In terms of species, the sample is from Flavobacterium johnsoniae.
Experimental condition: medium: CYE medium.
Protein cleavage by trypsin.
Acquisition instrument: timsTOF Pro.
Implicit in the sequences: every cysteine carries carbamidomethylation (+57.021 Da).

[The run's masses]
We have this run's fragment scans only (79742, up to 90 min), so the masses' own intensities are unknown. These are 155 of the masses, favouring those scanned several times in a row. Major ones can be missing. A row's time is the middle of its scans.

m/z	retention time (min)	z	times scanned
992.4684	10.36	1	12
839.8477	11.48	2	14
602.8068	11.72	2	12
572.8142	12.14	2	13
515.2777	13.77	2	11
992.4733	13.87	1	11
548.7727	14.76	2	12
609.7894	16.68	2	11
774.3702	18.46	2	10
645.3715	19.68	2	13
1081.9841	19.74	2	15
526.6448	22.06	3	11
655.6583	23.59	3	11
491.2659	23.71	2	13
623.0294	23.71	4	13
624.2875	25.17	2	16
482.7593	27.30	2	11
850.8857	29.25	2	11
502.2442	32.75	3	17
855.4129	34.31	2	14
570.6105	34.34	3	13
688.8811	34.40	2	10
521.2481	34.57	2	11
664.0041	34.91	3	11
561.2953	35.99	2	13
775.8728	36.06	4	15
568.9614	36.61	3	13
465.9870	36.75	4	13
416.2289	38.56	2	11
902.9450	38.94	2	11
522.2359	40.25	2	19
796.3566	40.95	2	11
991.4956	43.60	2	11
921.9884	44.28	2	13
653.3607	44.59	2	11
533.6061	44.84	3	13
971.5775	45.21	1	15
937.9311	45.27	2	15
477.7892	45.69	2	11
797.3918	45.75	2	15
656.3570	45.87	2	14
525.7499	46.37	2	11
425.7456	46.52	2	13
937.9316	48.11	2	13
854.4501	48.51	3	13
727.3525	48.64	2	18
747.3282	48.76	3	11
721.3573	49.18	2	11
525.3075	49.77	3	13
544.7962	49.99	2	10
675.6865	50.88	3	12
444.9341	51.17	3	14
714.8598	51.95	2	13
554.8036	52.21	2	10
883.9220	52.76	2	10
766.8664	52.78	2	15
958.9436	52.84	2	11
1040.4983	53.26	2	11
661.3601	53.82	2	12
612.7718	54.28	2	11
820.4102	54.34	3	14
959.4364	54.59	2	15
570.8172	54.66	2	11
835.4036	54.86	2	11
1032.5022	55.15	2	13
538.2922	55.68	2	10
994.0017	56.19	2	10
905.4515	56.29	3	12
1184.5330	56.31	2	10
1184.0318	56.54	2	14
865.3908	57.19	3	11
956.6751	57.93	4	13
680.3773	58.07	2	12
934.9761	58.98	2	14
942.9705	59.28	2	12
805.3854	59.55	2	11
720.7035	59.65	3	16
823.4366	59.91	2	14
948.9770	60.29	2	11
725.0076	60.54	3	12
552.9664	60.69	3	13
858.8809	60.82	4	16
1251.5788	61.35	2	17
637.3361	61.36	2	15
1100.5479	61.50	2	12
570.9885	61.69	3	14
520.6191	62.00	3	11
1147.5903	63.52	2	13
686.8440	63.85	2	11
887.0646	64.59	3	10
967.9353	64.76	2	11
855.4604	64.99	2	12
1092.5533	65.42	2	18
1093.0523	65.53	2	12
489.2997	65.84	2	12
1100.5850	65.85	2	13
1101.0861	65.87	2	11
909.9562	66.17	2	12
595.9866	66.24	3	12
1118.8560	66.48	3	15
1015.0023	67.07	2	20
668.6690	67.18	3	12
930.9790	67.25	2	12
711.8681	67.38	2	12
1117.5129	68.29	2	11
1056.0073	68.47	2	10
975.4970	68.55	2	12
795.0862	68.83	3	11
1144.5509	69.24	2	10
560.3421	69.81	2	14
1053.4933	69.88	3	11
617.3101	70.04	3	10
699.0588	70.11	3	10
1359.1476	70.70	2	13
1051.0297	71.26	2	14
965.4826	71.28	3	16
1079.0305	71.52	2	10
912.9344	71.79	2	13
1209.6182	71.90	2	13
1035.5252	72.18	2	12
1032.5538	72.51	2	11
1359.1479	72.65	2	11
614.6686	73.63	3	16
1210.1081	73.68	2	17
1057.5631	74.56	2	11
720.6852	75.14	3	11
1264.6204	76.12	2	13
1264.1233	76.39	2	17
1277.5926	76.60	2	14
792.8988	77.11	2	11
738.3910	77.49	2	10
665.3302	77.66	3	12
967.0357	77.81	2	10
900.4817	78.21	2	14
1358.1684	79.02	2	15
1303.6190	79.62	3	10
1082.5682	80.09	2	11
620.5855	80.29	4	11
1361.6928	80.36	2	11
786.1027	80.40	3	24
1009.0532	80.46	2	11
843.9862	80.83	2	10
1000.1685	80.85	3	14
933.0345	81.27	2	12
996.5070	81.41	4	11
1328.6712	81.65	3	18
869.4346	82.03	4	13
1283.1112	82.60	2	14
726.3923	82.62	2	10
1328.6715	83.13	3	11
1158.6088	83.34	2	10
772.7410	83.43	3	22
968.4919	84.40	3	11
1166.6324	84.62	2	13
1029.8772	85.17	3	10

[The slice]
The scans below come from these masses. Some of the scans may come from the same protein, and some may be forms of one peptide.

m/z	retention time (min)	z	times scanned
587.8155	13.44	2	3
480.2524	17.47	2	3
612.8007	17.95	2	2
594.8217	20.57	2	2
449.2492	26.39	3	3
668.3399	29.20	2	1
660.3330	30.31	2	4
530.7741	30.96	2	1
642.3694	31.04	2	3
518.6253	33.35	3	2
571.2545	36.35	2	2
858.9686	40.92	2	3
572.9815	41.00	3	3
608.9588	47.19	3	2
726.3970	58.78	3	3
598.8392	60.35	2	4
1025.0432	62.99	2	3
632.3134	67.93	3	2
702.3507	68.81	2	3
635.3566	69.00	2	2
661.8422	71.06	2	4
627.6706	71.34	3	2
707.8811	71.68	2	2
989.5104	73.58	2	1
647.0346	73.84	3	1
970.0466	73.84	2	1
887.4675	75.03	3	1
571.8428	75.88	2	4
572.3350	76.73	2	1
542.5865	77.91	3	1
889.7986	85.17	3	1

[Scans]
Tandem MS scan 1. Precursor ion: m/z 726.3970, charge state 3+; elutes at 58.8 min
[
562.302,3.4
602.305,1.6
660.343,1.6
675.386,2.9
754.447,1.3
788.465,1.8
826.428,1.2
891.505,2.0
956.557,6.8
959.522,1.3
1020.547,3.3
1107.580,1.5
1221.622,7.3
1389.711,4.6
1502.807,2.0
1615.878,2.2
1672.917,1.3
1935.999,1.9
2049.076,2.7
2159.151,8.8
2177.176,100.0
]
Best candidate: KLGQVVEHESNPAILGMINK 99%
Source protein: Large ribosomal subunit protein uL30 (rpmD, A5FN03)
What each peak is:
y(5) 562.302
y(6) 675.386
y(7) 788.465
y(9) 956.557
y(15)^2 826.428
y(18) 1935.999
y(19) 2049.076
b(7) 754.447
b(8) 891.505
b(9) 1020.547
b(10) 1107.580
b(11) 1221.622
b(13) 1389.711
b(14) 1502.807
b(15) 1615.878
b(16) 1672.917
b(11)-H2O^2 602.305
precursor 2177.176

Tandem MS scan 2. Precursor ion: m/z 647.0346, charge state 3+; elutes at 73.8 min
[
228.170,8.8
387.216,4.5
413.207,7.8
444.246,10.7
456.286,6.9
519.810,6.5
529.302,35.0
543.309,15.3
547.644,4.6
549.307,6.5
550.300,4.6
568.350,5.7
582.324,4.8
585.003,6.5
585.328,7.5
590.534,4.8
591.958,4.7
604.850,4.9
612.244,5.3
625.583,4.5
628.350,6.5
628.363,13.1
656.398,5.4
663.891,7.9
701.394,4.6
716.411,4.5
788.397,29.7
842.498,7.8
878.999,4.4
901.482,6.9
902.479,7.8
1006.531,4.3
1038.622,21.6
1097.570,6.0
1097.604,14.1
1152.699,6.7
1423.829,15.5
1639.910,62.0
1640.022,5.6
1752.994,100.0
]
Best candidate: SVISEVKVPVLCVPVDAK 99%
Source protein: UspA domain protein (Fjoh_2708, A5FGE1)
What each peak is:
y(5) 529.302
y(6) 628.363
y(7) 788.397
y(8) 901.482
y(10) 1097.604
y(10)^2 549.307
y(13) 1423.829
y(15) 1639.910
y(16) 1752.994
y(16)^3 585.003
b(8) 842.498
b(10) 1038.622
b(10)^2 519.810
int VK 228.170
int SEVK 444.246
y(8) isotope 902.479

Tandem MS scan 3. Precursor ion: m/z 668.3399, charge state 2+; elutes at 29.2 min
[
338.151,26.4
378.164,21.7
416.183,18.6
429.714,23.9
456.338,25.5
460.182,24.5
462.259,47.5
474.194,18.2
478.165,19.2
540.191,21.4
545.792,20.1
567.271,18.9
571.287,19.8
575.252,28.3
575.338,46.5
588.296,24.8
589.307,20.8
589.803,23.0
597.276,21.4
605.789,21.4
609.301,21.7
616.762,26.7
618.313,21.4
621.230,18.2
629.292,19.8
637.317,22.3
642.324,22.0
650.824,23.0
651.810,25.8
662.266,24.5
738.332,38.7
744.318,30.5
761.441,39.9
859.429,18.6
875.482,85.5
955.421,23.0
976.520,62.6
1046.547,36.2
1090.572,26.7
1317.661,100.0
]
Best candidate: TGSNTNSVISEVK 99%
Source protein: UspA domain protein (Fjoh_2708, A5FGE1)
What each peak is:
y(4) 462.259
y(5) 575.338
y(7) 761.441
y(8) 875.482
y(9) 976.520
y(10) 1090.572
y(10)^2 545.792
y(11)^2 589.307
b(6) 575.252
b(7) 662.266
y(12)-NH3^2 609.301
b(8)-NH3 744.318
y(11)^2 isotope 589.803

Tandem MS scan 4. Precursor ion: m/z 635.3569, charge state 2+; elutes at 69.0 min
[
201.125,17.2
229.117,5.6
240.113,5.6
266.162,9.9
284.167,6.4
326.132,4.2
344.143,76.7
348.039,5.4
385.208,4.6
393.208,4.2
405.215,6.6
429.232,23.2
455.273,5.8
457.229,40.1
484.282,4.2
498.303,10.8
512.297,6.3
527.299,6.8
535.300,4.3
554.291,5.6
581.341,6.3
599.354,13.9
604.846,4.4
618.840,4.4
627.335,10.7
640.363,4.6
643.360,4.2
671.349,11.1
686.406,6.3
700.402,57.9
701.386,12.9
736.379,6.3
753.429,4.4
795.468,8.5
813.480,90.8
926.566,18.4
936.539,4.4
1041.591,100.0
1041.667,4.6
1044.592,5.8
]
Best candidate: DIDILTTITHK 99%
Source protein: UspA domain protein (Fjoh_2708, A5FGE1)
What each peak is:
y(2) 284.167
y(4) 498.303
y(5) 599.354
y(6) 700.402
y(7) 813.480
y(8) 926.566
y(9) 1041.591
b(2) 229.117
b(3) 344.143
b(4) 457.229
b(6) 671.349
y(2)-H2O 266.162
y(5)-H2O 581.341
y(7)-H2O 795.468
y(8)-NH3^2 455.273
y(9)-H2O^2 512.297
b(3)-H2O 326.132
a(2) 201.125
a(4) 429.232
a(6) 643.360

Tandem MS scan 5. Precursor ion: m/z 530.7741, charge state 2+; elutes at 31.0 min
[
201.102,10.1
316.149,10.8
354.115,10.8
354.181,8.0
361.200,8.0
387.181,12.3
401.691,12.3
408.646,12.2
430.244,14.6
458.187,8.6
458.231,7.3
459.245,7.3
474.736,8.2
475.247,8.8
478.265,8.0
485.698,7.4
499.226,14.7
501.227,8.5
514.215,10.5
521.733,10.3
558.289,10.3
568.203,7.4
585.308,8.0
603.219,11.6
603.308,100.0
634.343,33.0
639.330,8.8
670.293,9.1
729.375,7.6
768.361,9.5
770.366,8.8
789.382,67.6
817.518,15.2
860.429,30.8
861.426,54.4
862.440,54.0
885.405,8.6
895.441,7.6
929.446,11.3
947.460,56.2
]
Best candidate: LSAWQNDVK 99%
Source protein: GldM (gldM, Q5EGM3)
What each peak is:
y(3) 361.200
y(4) 475.247
y(5) 603.308
y(6) 789.382
y(7) 860.429
y(8) 947.460
b(4) 458.231
y(5)-H2O 585.308
y(8)-H2O 929.446
a(4) 430.244

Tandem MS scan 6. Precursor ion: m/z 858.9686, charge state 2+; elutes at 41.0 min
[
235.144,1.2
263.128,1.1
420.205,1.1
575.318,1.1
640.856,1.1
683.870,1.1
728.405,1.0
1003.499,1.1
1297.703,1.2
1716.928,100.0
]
Best candidate: YVVVPRPNSATISADK 60%
Source protein: GldM (gldM, Q5EGM3), if the peptide is right
What each peak is:
y(4) 420.205
y(10) 1003.499
b(12) 1297.703
b(14)^2 728.405
b(12)-NH3^2 640.856
b(13)-H2O^2 683.870
a(2) 235.144
precursor 1716.928

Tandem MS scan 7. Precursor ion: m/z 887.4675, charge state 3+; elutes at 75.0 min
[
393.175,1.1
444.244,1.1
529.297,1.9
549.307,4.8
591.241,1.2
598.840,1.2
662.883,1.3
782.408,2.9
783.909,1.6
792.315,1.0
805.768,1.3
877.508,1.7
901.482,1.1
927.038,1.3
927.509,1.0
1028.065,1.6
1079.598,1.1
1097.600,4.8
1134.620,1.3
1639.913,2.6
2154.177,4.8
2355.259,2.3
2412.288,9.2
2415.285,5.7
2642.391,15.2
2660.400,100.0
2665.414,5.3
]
Against scan 2, this peptide measures about 721.30 Da heavier. Recurring here: that scan's y(5), y(8), y(10), y(10)^2 and y(15).
Best candidate: FTGSNTNSVISEVKVPVLCVPVDAK 90%
Source protein: UspA domain protein (Fjoh_2708, A5FGE1)
What each peak is:
y(5) 529.297
y(8) 901.482
y(10) 1097.600
y(10)^2 549.307
y(11)^2 598.840
y(12)^2 662.883
y(15) 1639.913
y(20) 2154.177
y(21)^2 1134.620
y(22) 2355.259
y(23) 2412.288
b(4) 393.175
b(15)^2 782.408
y(10)-H2O 1079.598
b(6)-NH3 591.241
b(8)-NH3 792.315
precursor 2660.400
int SEVK 444.244

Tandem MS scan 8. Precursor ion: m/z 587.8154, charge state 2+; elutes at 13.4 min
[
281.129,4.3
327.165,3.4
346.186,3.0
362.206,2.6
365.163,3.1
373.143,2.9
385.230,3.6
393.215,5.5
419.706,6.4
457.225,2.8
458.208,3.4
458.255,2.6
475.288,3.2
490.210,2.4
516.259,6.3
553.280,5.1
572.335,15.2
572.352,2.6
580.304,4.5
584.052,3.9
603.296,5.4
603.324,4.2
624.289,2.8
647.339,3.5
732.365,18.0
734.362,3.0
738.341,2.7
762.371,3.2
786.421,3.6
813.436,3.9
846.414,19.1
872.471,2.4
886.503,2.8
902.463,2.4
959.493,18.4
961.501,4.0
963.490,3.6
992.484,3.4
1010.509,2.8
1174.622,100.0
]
Best candidate: SKINCPLSQK 99%
Source protein: Large ribosomal subunit protein uL30 (rpmD, A5FN03)
What each peak is:
y(3) 362.206
y(4) 475.288
y(5) 572.335
y(6) 732.365
y(7) 846.414
y(8) 959.493
b(5) 603.296
b(7) 813.436
y(4)-NH3 458.255
b(9)-H2O 1010.509
precursor 1174.622
int CPLS 458.208
int KINC 516.259

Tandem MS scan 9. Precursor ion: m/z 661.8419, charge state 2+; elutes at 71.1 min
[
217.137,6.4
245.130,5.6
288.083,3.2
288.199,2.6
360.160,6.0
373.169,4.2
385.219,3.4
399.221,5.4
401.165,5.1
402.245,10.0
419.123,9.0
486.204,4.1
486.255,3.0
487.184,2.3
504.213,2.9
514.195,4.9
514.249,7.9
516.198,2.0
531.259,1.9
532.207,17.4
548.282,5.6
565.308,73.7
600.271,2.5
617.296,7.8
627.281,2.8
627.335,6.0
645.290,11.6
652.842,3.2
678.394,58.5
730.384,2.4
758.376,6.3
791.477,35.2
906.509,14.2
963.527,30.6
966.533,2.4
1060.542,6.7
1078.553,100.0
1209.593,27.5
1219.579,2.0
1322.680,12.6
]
Best candidate: LMDGDLIYNLR 99%
Source protein: UspA domain protein (Fjoh_2708, A5FGE1)
What each peak is:
y(3) 402.245
y(4) 565.308
y(5) 678.394
y(6) 791.477
y(7) 906.509
y(8) 963.527
y(9) 1078.553
y(10) 1209.593
b(2) 245.130
b(3) 360.160
b(5) 532.207
b(6) 645.290
b(7) 758.376
y(3)-NH3 385.219
y(4)-NH3 548.282
y(9)-H2O 1060.542
b(5)-H2O 514.195
b(6)-H2O 627.281
a(2) 217.137
a(5) 504.213
a(6) 617.296
a(7) 730.384
precursor-H2O^2 652.842
precursor 1322.680
int DGD 288.083
int GDLI 399.221
int DGDL 401.165
int MDGD 419.123

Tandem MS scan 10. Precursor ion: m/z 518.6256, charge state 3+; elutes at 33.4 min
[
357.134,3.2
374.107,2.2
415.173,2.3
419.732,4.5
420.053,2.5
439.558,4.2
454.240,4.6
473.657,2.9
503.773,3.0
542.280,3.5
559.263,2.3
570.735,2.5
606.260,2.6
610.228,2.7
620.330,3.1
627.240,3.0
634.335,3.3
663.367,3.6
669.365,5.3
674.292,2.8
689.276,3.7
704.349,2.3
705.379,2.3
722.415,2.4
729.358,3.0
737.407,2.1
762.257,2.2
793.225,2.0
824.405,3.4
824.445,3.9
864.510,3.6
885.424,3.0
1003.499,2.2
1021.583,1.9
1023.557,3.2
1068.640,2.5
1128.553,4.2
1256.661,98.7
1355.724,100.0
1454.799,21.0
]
Best candidate: VVVPRPNSATISADK 95%
Source protein: GldM (gldM, Q5EGM3)
What each peak is:
y(6) 634.335
y(7) 705.379
y(10) 1003.499
y(12) 1256.661
y(13) 1355.724
y(14) 1454.799
b(10) 1021.583
y(13)-H2O^2 669.365

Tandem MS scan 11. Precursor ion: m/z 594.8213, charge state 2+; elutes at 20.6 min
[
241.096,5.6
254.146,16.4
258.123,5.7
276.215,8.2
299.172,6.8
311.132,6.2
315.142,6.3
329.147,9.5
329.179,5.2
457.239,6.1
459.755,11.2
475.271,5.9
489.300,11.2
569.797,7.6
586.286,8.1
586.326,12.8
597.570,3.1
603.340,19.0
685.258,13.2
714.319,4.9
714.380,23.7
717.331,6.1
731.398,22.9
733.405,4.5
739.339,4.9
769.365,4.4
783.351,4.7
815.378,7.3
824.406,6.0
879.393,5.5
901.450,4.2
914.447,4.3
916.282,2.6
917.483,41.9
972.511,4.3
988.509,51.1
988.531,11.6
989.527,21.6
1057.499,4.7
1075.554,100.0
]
Relative to scan 5, the neutral mass is about 128.09 Da heavier. Shifted by that mass: that scan's y(3) to 489.300 (y(4) here), y(4) to 603.340 (y(5) here), y(5) to 731.398 (y(6) here), y(6) to 917.483 (y(7) here), y(7) to 988.531 (y(8) here).
Best candidate: LSAWQNDVKK 99%
Source protein: GldM (gldM, Q5EGM3)
What each peak is:
y(4) 489.300
y(5) 603.340
y(6) 731.398
y(7) 917.483
y(8) 988.531
y(9) 1075.554
b(7) 815.378
b(8) 914.447
y(5)-NH3 586.326
y(6)-NH3 714.380
b(3)-H2O 254.146
int AW 258.123
int NDV 329.147
int NDVK 457.239

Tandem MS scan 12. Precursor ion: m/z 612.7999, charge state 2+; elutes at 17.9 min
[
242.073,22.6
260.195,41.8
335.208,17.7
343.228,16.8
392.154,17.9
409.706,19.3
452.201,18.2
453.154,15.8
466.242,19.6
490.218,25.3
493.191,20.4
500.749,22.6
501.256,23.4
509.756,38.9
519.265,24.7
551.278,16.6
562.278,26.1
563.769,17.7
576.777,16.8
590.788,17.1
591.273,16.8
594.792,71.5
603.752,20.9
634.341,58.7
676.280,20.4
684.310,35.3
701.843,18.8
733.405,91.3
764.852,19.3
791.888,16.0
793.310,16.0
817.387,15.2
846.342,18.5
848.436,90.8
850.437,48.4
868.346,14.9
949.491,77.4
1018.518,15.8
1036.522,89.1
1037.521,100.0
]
Best candidate: TSSTDVSDATIK 99%
Source protein: UspA domain protein (Fjoh_2708, A5FGE1)
What each peak is:
y(2) 260.195
y(6) 634.341
y(7) 733.405
y(8) 848.436
y(9) 949.491
y(10) 1036.522
y(11)^2 562.278
b(6) 591.273
b(8) 793.310
y(3)-H2O 343.228
y(9)-H2O^2 466.242
y(10)-H2O 1018.518
y(10)-H2O^2 509.756
b(9)-H2O 846.342
y(10) isotope 1037.521

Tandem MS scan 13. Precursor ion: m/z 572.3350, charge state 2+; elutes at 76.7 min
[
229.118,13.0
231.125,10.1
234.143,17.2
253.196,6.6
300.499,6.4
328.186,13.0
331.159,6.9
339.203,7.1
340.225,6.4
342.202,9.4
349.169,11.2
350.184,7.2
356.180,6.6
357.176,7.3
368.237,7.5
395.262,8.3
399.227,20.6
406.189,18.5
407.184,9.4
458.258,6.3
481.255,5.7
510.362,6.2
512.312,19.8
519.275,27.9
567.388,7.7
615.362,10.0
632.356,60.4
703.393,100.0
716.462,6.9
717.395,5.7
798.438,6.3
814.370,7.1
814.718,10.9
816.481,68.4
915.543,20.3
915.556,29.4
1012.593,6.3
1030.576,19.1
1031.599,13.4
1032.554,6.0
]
Best candidate: IDVLALIGN(+0.98)SK 98%
Source protein: Aldehyde dehydrogenase (Fjoh_4869, A5FA99)
What each peak is:
y(2) 234.143
y(3) 349.169
y(4) 406.189
y(5) 519.275
y(6) 632.356
y(7) 703.393
y(8) 816.481
y(9) 915.556
y(10) 1030.576
b(2) 229.118
b(3) 328.186
b(5) 512.312
y(3)-H2O 331.159

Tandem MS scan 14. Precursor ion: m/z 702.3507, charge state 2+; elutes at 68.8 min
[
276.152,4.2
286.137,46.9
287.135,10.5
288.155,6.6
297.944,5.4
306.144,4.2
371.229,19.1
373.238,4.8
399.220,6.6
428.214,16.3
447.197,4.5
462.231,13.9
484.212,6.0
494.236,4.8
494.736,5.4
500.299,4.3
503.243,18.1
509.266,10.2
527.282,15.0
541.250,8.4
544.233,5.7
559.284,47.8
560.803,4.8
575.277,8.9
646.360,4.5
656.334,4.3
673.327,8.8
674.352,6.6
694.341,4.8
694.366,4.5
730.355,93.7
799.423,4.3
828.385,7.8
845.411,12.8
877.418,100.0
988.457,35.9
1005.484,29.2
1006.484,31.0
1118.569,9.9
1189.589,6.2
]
Best candidate: VDALQFGNPWEK 99%
Source protein: Aldehyde dehydrogenase (Fjoh_4869, A5FA99)
What each peak is:
y(2) 276.152
y(3) 462.231
y(4) 559.284
y(5) 673.327
y(6) 730.355
y(7) 877.418
y(8) 1005.484
y(8)^2 503.243
y(9) 1118.569
y(10) 1189.589
b(3) 286.137
b(4) 399.220
b(5) 527.282
b(6) 674.352
b(8) 845.411
y(8)-NH3 988.457
y(8)-H2O^2 494.236
y(8)-NH3^2 494.736
b(5)-H2O 509.266
b(6)-H2O 656.334
b(8)-NH3 828.385
a(4) 371.229
int DALQ 428.214
int QFGN 447.197
y(8) isotope 1006.484

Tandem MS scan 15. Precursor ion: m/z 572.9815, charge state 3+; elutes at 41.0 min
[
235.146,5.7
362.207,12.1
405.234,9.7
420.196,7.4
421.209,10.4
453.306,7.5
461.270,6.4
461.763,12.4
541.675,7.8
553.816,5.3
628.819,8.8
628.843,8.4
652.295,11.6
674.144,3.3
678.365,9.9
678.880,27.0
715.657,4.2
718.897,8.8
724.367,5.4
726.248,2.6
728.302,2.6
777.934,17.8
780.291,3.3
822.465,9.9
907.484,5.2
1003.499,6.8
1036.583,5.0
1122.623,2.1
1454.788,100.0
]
Best candidate: YVVVPRPNSATISADK 90%
Source protein: GldM (gldM, Q5EGM3)
What each peak is:
y(10) 1003.499
y(13)^2 678.365
y(14) 1454.788
b(3) 362.207
b(4) 461.270
y(14)-H2O^2 718.897
a(2) 235.146

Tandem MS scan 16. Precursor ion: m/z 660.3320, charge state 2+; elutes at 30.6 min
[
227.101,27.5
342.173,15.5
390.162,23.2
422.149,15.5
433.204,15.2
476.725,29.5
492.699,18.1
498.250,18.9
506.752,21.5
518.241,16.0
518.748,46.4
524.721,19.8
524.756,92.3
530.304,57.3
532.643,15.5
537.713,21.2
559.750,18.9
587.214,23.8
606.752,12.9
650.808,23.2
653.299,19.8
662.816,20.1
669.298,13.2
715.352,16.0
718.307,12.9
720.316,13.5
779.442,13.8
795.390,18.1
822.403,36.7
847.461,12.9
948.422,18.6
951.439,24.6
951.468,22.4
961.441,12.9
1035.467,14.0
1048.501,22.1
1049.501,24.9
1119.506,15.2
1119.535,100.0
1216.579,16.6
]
Best candidate: ISAPEYEQQVR 99%
Source protein: Efflux transporter, RND family, MFP subunit (Fjoh_4132, A5FCD4)
What each peak is:
y(4) 530.304
y(6) 822.403
y(7) 951.439
y(8) 1048.501
y(8)^2 524.756
y(9) 1119.535
b(5) 498.250
int PEY 390.162
y(8) isotope 1049.501

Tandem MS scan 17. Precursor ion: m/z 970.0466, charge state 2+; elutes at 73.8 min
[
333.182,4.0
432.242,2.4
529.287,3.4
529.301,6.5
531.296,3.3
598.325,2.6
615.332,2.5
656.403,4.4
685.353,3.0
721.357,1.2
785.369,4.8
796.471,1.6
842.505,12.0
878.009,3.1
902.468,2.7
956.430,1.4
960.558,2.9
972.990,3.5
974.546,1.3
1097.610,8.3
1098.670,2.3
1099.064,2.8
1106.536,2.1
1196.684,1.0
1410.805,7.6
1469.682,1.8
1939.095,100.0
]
The same neutral mass as scan 2, at another charge and at about the same time. Shared peaks include scan 2's b(8), y(5) and y(10).
Best candidate: SVISEVKVPVLCVPVDAK 90%
Source protein: UspA domain protein (Fjoh_2708, A5FGE1)
What each peak is:
y(3) 333.182
y(4) 432.242
y(5) 529.301
y(10) 1097.610
y(11) 1196.684
b(6) 615.332
b(8) 842.505
b(13) 1410.805
precursor 1939.095

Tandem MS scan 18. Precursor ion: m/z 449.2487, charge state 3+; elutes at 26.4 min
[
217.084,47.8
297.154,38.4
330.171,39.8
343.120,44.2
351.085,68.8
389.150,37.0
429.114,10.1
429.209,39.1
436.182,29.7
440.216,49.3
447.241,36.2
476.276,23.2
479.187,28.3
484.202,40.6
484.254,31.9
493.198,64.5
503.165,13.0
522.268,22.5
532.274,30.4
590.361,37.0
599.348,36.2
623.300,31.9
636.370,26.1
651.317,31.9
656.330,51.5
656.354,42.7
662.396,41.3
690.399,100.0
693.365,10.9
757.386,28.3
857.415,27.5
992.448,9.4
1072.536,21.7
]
Best candidate: AGKGDQVTISEIK 90%
Source protein: GldM (gldM, Q5EGM3)
What each peak is:
y(4) 476.276
y(6) 690.399
b(5) 429.209
b(7) 656.330
b(8) 757.386
y(10)-NH3 1072.536
b(4)-NH3 297.154

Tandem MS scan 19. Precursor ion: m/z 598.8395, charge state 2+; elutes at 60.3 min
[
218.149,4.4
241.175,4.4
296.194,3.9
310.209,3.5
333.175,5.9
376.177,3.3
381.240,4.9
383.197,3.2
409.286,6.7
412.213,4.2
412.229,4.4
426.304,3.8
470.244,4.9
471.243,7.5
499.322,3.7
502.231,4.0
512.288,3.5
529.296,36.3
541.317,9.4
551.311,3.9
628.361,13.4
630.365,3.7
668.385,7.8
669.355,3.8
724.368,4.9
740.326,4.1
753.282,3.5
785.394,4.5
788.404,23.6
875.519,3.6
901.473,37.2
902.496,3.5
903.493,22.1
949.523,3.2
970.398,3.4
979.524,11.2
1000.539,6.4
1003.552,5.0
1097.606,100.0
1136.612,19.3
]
Relative to scan 17, the neutral mass is about 742.41 Da lighter. Recurring here: scan 17's y(3), y(5) and y(10). Moved by the same mass: scan 17's b(13) to 668.385 (b(6) here).
Best candidate: VPVLCVPVDAK 99%
Source protein: UspA domain protein (Fjoh_2708, A5FGE1)
What each peak is:
y(2) 218.149
y(3) 333.175
y(5) 529.296
y(6) 628.361
y(7) 788.404
y(8) 901.473
y(9) 1000.539
y(10) 1097.606
b(3) 296.194
b(4) 409.286
b(6) 668.385
b(9) 979.524
b(5)-H2O 551.311
int PVLC 470.244

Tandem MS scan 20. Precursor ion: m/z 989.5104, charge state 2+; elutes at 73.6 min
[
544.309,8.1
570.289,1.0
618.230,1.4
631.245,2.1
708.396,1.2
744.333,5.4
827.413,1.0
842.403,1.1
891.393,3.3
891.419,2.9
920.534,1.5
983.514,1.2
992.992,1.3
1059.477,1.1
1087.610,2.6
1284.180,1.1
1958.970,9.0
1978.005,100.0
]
Best candidate: HSENYIFPAVLYPVNSK 90%
Source protein: Aldehyde dehydrogenase (Fjoh_4869, A5FA99)
What each peak is:
y(5) 544.309
y(10) 1087.610
b(5) 631.245
b(6) 744.333
b(7) 891.393
b(9) 1059.477
precursor 1978.005

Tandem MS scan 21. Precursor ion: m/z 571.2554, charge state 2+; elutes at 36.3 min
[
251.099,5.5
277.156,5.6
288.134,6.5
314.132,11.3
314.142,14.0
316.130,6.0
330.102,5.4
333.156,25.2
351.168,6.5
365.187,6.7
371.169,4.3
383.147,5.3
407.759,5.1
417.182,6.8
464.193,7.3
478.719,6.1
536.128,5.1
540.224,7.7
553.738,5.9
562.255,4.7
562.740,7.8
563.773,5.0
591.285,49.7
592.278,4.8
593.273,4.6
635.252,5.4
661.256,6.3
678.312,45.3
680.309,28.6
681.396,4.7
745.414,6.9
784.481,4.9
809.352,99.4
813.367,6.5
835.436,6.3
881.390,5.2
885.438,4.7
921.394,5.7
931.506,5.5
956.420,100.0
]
Best candidate: GQFMSPESMK 99%
Source protein: 3-deoxy-8-phosphooctulonate synthase (SAMN05444388_10462, A0A1M5M6D2)
What each peak is:
y(3) 365.187
y(5) 591.285
y(6) 678.312
y(7) 809.352
y(8) 956.420
y(8)^2 478.719
b(3) 333.156
b(4) 464.193
b(3)-NH3 316.130
precursor-H2O^2 562.255
precursor-NH3^2 562.740
int SPE 314.132

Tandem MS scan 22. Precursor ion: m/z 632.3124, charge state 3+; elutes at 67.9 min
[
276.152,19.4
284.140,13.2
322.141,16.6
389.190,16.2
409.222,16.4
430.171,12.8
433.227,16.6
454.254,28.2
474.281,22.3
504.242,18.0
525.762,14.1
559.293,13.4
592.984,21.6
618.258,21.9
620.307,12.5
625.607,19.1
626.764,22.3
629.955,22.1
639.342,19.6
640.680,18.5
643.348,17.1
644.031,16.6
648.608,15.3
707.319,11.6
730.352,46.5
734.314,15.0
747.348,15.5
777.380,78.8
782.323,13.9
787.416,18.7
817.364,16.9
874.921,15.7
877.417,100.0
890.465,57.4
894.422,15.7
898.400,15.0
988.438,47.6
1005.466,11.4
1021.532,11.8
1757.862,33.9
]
Relative to scan 14, the neutral mass is about 491.23 Da heavier. Shared peaks include scan 14's y(2), y(4), y(6), y(7) and y(8). Moved by the same mass: scan 14's b(3) to 777.380 (b(7) here), b(4) to 890.465 (b(8) here).
Best candidate: FSEKVDALQFGNPWEK 90%
Source protein: Aldehyde dehydrogenase (Fjoh_4869, A5FA99)
What each peak is:
y(2) 276.152
y(4) 559.293
y(6) 730.352
y(7) 877.417
y(8) 1005.466
b(7) 777.380
b(7)^2 389.190
b(8) 890.465
b(15)^2 874.921
y(8)-NH3 988.438
int PW 284.140

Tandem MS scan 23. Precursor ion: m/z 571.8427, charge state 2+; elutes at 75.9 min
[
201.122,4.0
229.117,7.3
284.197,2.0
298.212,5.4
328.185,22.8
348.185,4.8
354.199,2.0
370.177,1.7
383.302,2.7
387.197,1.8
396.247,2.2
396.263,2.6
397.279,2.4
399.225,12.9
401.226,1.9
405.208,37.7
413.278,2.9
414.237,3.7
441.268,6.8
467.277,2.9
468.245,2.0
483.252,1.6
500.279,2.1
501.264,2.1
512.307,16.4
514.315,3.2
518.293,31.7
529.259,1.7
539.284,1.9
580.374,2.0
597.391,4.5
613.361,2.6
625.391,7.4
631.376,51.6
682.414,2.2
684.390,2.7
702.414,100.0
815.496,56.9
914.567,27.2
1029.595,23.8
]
Relative to scan 13, the neutral mass is about 0.98 Da lighter. Recurring here: scan 13's b(2), b(3) and b(5). Moved by the same mass: that scan's y(3) to 348.185, y(4) to 405.208, y(5) to 518.293, y(6) to 631.376, y(7) to 702.414.
Best candidate: IDVLALIGNSK 99%
Source protein: Aldehyde dehydrogenase (Fjoh_4869, A5FA99)
What each peak is:
y(3) 348.185
y(4) 405.208
y(5) 518.293
y(6) 631.376
y(7) 702.414
y(8) 815.496
y(9) 914.567
y(10) 1029.595
b(2) 229.117
b(3) 328.185
b(4) 441.268
b(5) 512.307
b(6) 625.391
y(4)-H2O 387.197
y(5)-H2O 500.279
y(5)-NH3 501.264
y(6)-H2O 613.361
a(2) 201.122
a(4) 413.278
int VLA 284.197
int LAL 298.212
int VLAL 397.279
int DVLA 399.225

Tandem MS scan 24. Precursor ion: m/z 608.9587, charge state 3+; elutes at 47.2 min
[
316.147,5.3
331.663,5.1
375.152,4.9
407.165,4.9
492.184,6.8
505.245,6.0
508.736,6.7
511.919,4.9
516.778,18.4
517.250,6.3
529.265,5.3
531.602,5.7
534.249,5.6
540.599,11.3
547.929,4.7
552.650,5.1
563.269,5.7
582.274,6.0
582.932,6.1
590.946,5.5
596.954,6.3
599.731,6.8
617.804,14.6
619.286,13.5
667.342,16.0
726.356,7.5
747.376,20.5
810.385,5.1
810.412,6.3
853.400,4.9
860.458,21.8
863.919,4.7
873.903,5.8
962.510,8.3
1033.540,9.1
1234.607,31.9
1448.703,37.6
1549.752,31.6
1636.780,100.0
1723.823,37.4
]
Against scan 12, this peptide measures about 600.27 Da heavier. Shifted by that mass: that scan's y(2) to 860.458 (y(6) here), y(6) to 1234.607 (y(10) here), y(8) to 1448.703 (y(12) here), y(9) to 1549.752 (y(13) here), y(10) to 1636.780 (y(14) here).
Best candidate: TSSTDVSDATIKEWER 99%
Source protein: UspA domain protein (Fjoh_2708, A5FGE1)
What each peak is:
y(4) 619.286
y(5) 747.376
y(6) 860.458
y(8)^2 516.778
y(10) 1234.607
y(10)^2 617.804
y(11)^2 667.342
y(12) 1448.703
y(13) 1549.752
y(14) 1636.780
y(15) 1723.823
y(14)-NH3^2 810.385
y(15)-H2O^2 853.400
int SDAT 375.152

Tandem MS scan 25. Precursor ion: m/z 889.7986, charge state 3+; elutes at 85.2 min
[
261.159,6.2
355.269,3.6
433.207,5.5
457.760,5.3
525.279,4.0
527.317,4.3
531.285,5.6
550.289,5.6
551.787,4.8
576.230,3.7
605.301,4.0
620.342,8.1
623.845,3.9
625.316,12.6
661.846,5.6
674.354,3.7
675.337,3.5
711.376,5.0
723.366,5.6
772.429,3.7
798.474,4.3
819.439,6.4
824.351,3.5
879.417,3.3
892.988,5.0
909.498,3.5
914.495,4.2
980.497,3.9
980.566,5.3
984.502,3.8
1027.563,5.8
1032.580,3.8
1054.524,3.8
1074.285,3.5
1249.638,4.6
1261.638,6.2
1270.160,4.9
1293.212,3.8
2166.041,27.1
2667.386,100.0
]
Best candidate: KILFPTDFSEAATNAFVHALEFAK 90%
Source protein: UspA domain protein (Fjoh_2708, A5FGE1)
What each peak is:
y(8) 914.495
y(8)^2 457.760
y(9)^2 531.285
y(12)^2 674.354
y(20) 2166.041
y(23)^2 1270.160
b(3) 355.269
b(9)^2 525.279
b(11) 1249.638
b(11)^2 625.316
b(13)^2 711.376
y(23)-NH3^2 1261.638
precursor 2667.386

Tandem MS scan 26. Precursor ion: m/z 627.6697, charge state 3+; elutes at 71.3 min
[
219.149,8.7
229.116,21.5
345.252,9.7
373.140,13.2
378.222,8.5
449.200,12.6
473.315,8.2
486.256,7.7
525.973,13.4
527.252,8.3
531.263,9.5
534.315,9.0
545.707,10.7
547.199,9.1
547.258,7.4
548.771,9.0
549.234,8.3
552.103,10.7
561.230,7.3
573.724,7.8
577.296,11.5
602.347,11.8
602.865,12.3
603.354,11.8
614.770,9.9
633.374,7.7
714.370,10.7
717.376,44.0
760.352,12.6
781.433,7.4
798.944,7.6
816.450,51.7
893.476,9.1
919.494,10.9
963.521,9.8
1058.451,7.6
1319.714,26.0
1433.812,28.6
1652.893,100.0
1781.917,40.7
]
Best candidate: VEGYIDKIFVDEGAVVK 99%
Source protein: Efflux transporter, RND family, MFP subunit (Fjoh_4132, A5FCD4)
What each peak is:
y(3) 345.252
y(5) 473.315
y(6) 602.347
y(7) 717.376
y(8) 816.450
y(9) 963.521
y(12) 1319.714
y(15) 1652.893
y(16) 1781.917
b(2) 229.116
b(4) 449.200

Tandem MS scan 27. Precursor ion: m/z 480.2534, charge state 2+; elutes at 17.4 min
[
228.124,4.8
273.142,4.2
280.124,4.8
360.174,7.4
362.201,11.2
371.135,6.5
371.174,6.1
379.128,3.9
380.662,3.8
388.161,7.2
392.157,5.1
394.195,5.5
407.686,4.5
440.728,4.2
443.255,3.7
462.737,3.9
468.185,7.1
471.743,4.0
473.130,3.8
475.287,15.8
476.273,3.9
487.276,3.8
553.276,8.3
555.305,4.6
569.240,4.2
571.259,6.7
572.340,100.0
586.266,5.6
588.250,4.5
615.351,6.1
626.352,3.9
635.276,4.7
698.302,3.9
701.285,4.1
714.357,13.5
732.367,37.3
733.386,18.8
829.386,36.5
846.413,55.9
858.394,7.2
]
Relative to scan 8, the neutral mass is about 215.12 Da lighter. Shared peaks include that scan's y(3), y(4), y(5), y(6) and y(7).
Best candidate: INCPLSQK 99%
Source protein: Large ribosomal subunit protein uL30 (rpmD, A5FN03)
What each peak is:
y(3) 362.201
y(4) 475.287
y(5) 572.340
y(6) 732.367
y(7) 846.413
b(3) 388.161
y(5)-NH3 555.305
y(6)-H2O 714.357
y(7)-NH3 829.386
b(3)-NH3 371.135
b(4)-NH3 468.185
a(3) 360.174
precursor-NH3^2 471.743
int CPL 371.174

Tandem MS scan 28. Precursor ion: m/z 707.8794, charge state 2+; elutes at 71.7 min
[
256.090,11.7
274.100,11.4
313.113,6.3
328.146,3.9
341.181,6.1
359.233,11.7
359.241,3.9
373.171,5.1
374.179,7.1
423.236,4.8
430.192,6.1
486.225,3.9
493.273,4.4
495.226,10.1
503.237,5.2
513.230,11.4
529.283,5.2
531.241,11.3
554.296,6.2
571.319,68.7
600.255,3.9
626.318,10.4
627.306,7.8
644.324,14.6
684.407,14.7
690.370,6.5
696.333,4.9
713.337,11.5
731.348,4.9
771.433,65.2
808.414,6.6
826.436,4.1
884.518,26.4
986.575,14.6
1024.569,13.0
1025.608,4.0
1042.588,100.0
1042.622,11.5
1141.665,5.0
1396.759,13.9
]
Best candidate: DSAVGTLSIPDALR 99%
Source protein: Aldehyde dehydrogenase (Fjoh_4869, A5FA99)
What each peak is:
y(3) 359.241
y(5) 571.319
y(6) 684.407
y(7) 771.433
y(8) 884.518
y(10) 1042.588
y(11) 1141.665
b(3) 274.100
b(4) 373.171
b(5) 430.192
b(6) 531.241
b(7) 644.324
y(5)-NH3 554.296
y(10)-H2O 1024.569
b(3)-H2O 256.090
b(6)-H2O 513.230
b(7)-H2O 626.318
b(9)-H2O 826.436

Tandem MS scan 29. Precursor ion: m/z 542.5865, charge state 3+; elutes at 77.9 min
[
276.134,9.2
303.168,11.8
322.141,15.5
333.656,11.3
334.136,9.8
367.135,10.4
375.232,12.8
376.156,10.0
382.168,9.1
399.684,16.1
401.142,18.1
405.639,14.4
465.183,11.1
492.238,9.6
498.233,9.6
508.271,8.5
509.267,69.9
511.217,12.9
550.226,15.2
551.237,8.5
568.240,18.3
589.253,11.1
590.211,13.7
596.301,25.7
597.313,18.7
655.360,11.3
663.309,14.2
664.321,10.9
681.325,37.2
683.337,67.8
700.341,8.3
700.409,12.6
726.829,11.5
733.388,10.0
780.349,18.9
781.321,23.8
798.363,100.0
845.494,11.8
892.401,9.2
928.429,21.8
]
Best candidate: SFFEGIFDSSFSQK 99%
Source protein: UspA domain protein (Fjoh_2708, A5FGE1)
What each peak is:
y(4) 509.267
y(5) 596.301
y(6) 683.337
y(7) 798.363
y(7)^2 399.684
b(4) 511.217
b(5) 568.240
b(6) 681.325
y(4)-NH3 492.238
y(6)-NH3^2 333.656
y(7)-H2O 780.349
b(5)-H2O 550.226
b(6)-H2O 663.309
int SSF 322.141

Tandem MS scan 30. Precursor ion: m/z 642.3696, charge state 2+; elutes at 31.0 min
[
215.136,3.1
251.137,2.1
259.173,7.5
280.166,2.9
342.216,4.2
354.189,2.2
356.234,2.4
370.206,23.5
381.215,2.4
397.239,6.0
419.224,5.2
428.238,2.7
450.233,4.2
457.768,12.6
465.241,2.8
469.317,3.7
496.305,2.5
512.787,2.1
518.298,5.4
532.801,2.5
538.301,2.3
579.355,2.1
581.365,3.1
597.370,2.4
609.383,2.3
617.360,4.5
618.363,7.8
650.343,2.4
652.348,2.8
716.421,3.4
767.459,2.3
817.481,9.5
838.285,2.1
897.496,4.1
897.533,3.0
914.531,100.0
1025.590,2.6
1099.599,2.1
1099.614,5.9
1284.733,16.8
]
Best candidate: IAGQPTVVVTGNK 99%
Source protein: GldM (gldM, Q5EGM3)
What each peak is:
y(4) 419.224
y(5) 518.298
y(6) 617.360
y(7) 716.421
y(8) 817.481
y(9) 914.531
y(9)^2 457.768
y(11) 1099.614
b(4) 370.206
y(9)-NH3 897.496
y(10)-H2O^2 512.787
b(5)-NH3 450.233
b(7)-NH3 650.343
a(4) 342.216

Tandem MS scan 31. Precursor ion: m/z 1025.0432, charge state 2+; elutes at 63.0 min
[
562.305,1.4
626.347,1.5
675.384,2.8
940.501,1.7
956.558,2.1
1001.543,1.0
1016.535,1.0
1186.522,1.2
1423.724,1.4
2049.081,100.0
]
Against scan 1, this peptide measures about 128.10 Da lighter. Shared peaks include that scan's y(5), y(6) and y(9). Moved by the same mass: that scan's b(7) to 626.347 (b(6) here).
Best candidate: LGQVVEHESNPAILGMINK 60%
Source protein: Large ribosomal subunit protein uL30 (rpmD, A5FN03), if the peptide is right
What each peak is:
y(5) 562.305
y(6) 675.384
y(9) 956.558
y(13) 1423.724
b(6) 626.347
precursor-NH3^2 1016.535
precursor 2049.081

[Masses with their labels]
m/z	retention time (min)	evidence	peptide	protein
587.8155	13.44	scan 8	SKINCPLSQK	rpmD
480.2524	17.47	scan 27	INCPLSQK	rpmD
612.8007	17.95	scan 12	TSSTDVSDATIK	UspA domain protein (A5FGE1)
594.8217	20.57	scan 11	LSAWQNDVKK	gldM
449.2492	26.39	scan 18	AGKGDQVTISEIK	gldM
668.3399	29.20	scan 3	TGSNTNSVISEVK	UspA domain protein (A5FGE1)
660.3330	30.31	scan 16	ISAPEYEQQVR	Efflux transporter, RND family, MFP subunit (A5FCD4)
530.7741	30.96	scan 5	LSAWQNDVK	gldM
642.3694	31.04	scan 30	IAGQPTVVVTGNK	gldM
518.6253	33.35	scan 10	VVVPRPNSATISADK	gldM
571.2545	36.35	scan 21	GQFMSPESMK	3-deoxy-8-phosphooctulonate synthase (A0A1M5M6D2)
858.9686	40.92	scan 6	YVVVPRPNSATISADK (uncertain)	gldM, if the peptide is right
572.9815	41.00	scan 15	YVVVPRPNSATISADK	gldM
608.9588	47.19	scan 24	TSSTDVSDATIKEWER	UspA domain protein (A5FGE1)
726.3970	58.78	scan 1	KLGQVVEHESNPAILGMINK	rpmD
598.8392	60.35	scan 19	VPVLCVPVDAK	UspA domain protein (A5FGE1)
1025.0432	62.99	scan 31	LGQVVEHESNPAILGMINK (uncertain)	rpmD, if the peptide is right
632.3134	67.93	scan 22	FSEKVDALQFGNPWEK	Aldehyde dehydrogenase (A5FA99)
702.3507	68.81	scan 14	VDALQFGNPWEK	Aldehyde dehydrogenase (A5FA99)
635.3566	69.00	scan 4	DIDILTTITHK	UspA domain protein (A5FGE1)
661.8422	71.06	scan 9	LMDGDLIYNLR	UspA domain protein (A5FGE1)
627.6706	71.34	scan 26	VEGYIDKIFVDEGAVVK	Efflux transporter, RND family, MFP subunit (A5FCD4)
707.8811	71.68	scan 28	DSAVGTLSIPDALR	Aldehyde dehydrogenase (A5FA99)
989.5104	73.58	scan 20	HSENYIFPAVLYPVNSK	Aldehyde dehydrogenase (A5FA99)
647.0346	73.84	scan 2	SVISEVKVPVLCVPVDAK	UspA domain protein (A5FGE1)
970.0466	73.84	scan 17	SVISEVKVPVLCVPVDAK	UspA domain protein (A5FGE1)
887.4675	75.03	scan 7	FTGSNTNSVISEVKVPVLCVPVDAK	UspA domain protein (A5FGE1)
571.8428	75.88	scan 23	IDVLALIGNSK	Aldehyde dehydrogenase (A5FA99)
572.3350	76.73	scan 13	IDVLALIGN(+0.98)SK	Aldehyde dehydrogenase (A5FA99)
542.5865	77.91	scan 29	SFFEGIFDSSFSQK	UspA domain protein (A5FGE1)
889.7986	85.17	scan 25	KILFPTDFSEAATNAFVHALEFAK	UspA domain protein (A5FGE1)

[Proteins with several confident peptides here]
- Scans 1, 8 and 27: 3 peptides of Large ribosomal subunit protein uL30 (rpmD, A5FN03). These scans cover residues 11-20 and 30-49 of its 60 residues. Scan 31 may belong here too.
- Scans 2, 3, 4, 7, 9, 12, 17, 19, 24, 25 and 29: 10 peptides of UspA domain protein (Fjoh_2708, A5FGE1). These scans cover residues 3-26, 92-102, 127-151, 193-208, 237-247 and 249-262 of its 277 residues.
- Scans 5, 10, 11, 15, 18 and 30: 6 peptides of GldM (gldM, Q5EGM3). These scans cover residues 204-213, 317-332, 455-467 and 479-491 of its 513 residues. Scan 6 may belong here too.
- Scans 13, 14, 20, 22, 23 and 28: 5 peptides of Aldehyde dehydrogenase (Fjoh_4869, A5FA99). These scans cover residues 241-251, 325-340, 378-394 and 475-488 of its 526 residues.
- Scans 16 and 26: 2 peptides of Efflux transporter, RND family, MFP subunit (Fjoh_4132, A5FCD4). These scans cover residues 69-85 and 93-103 of its 384 residues.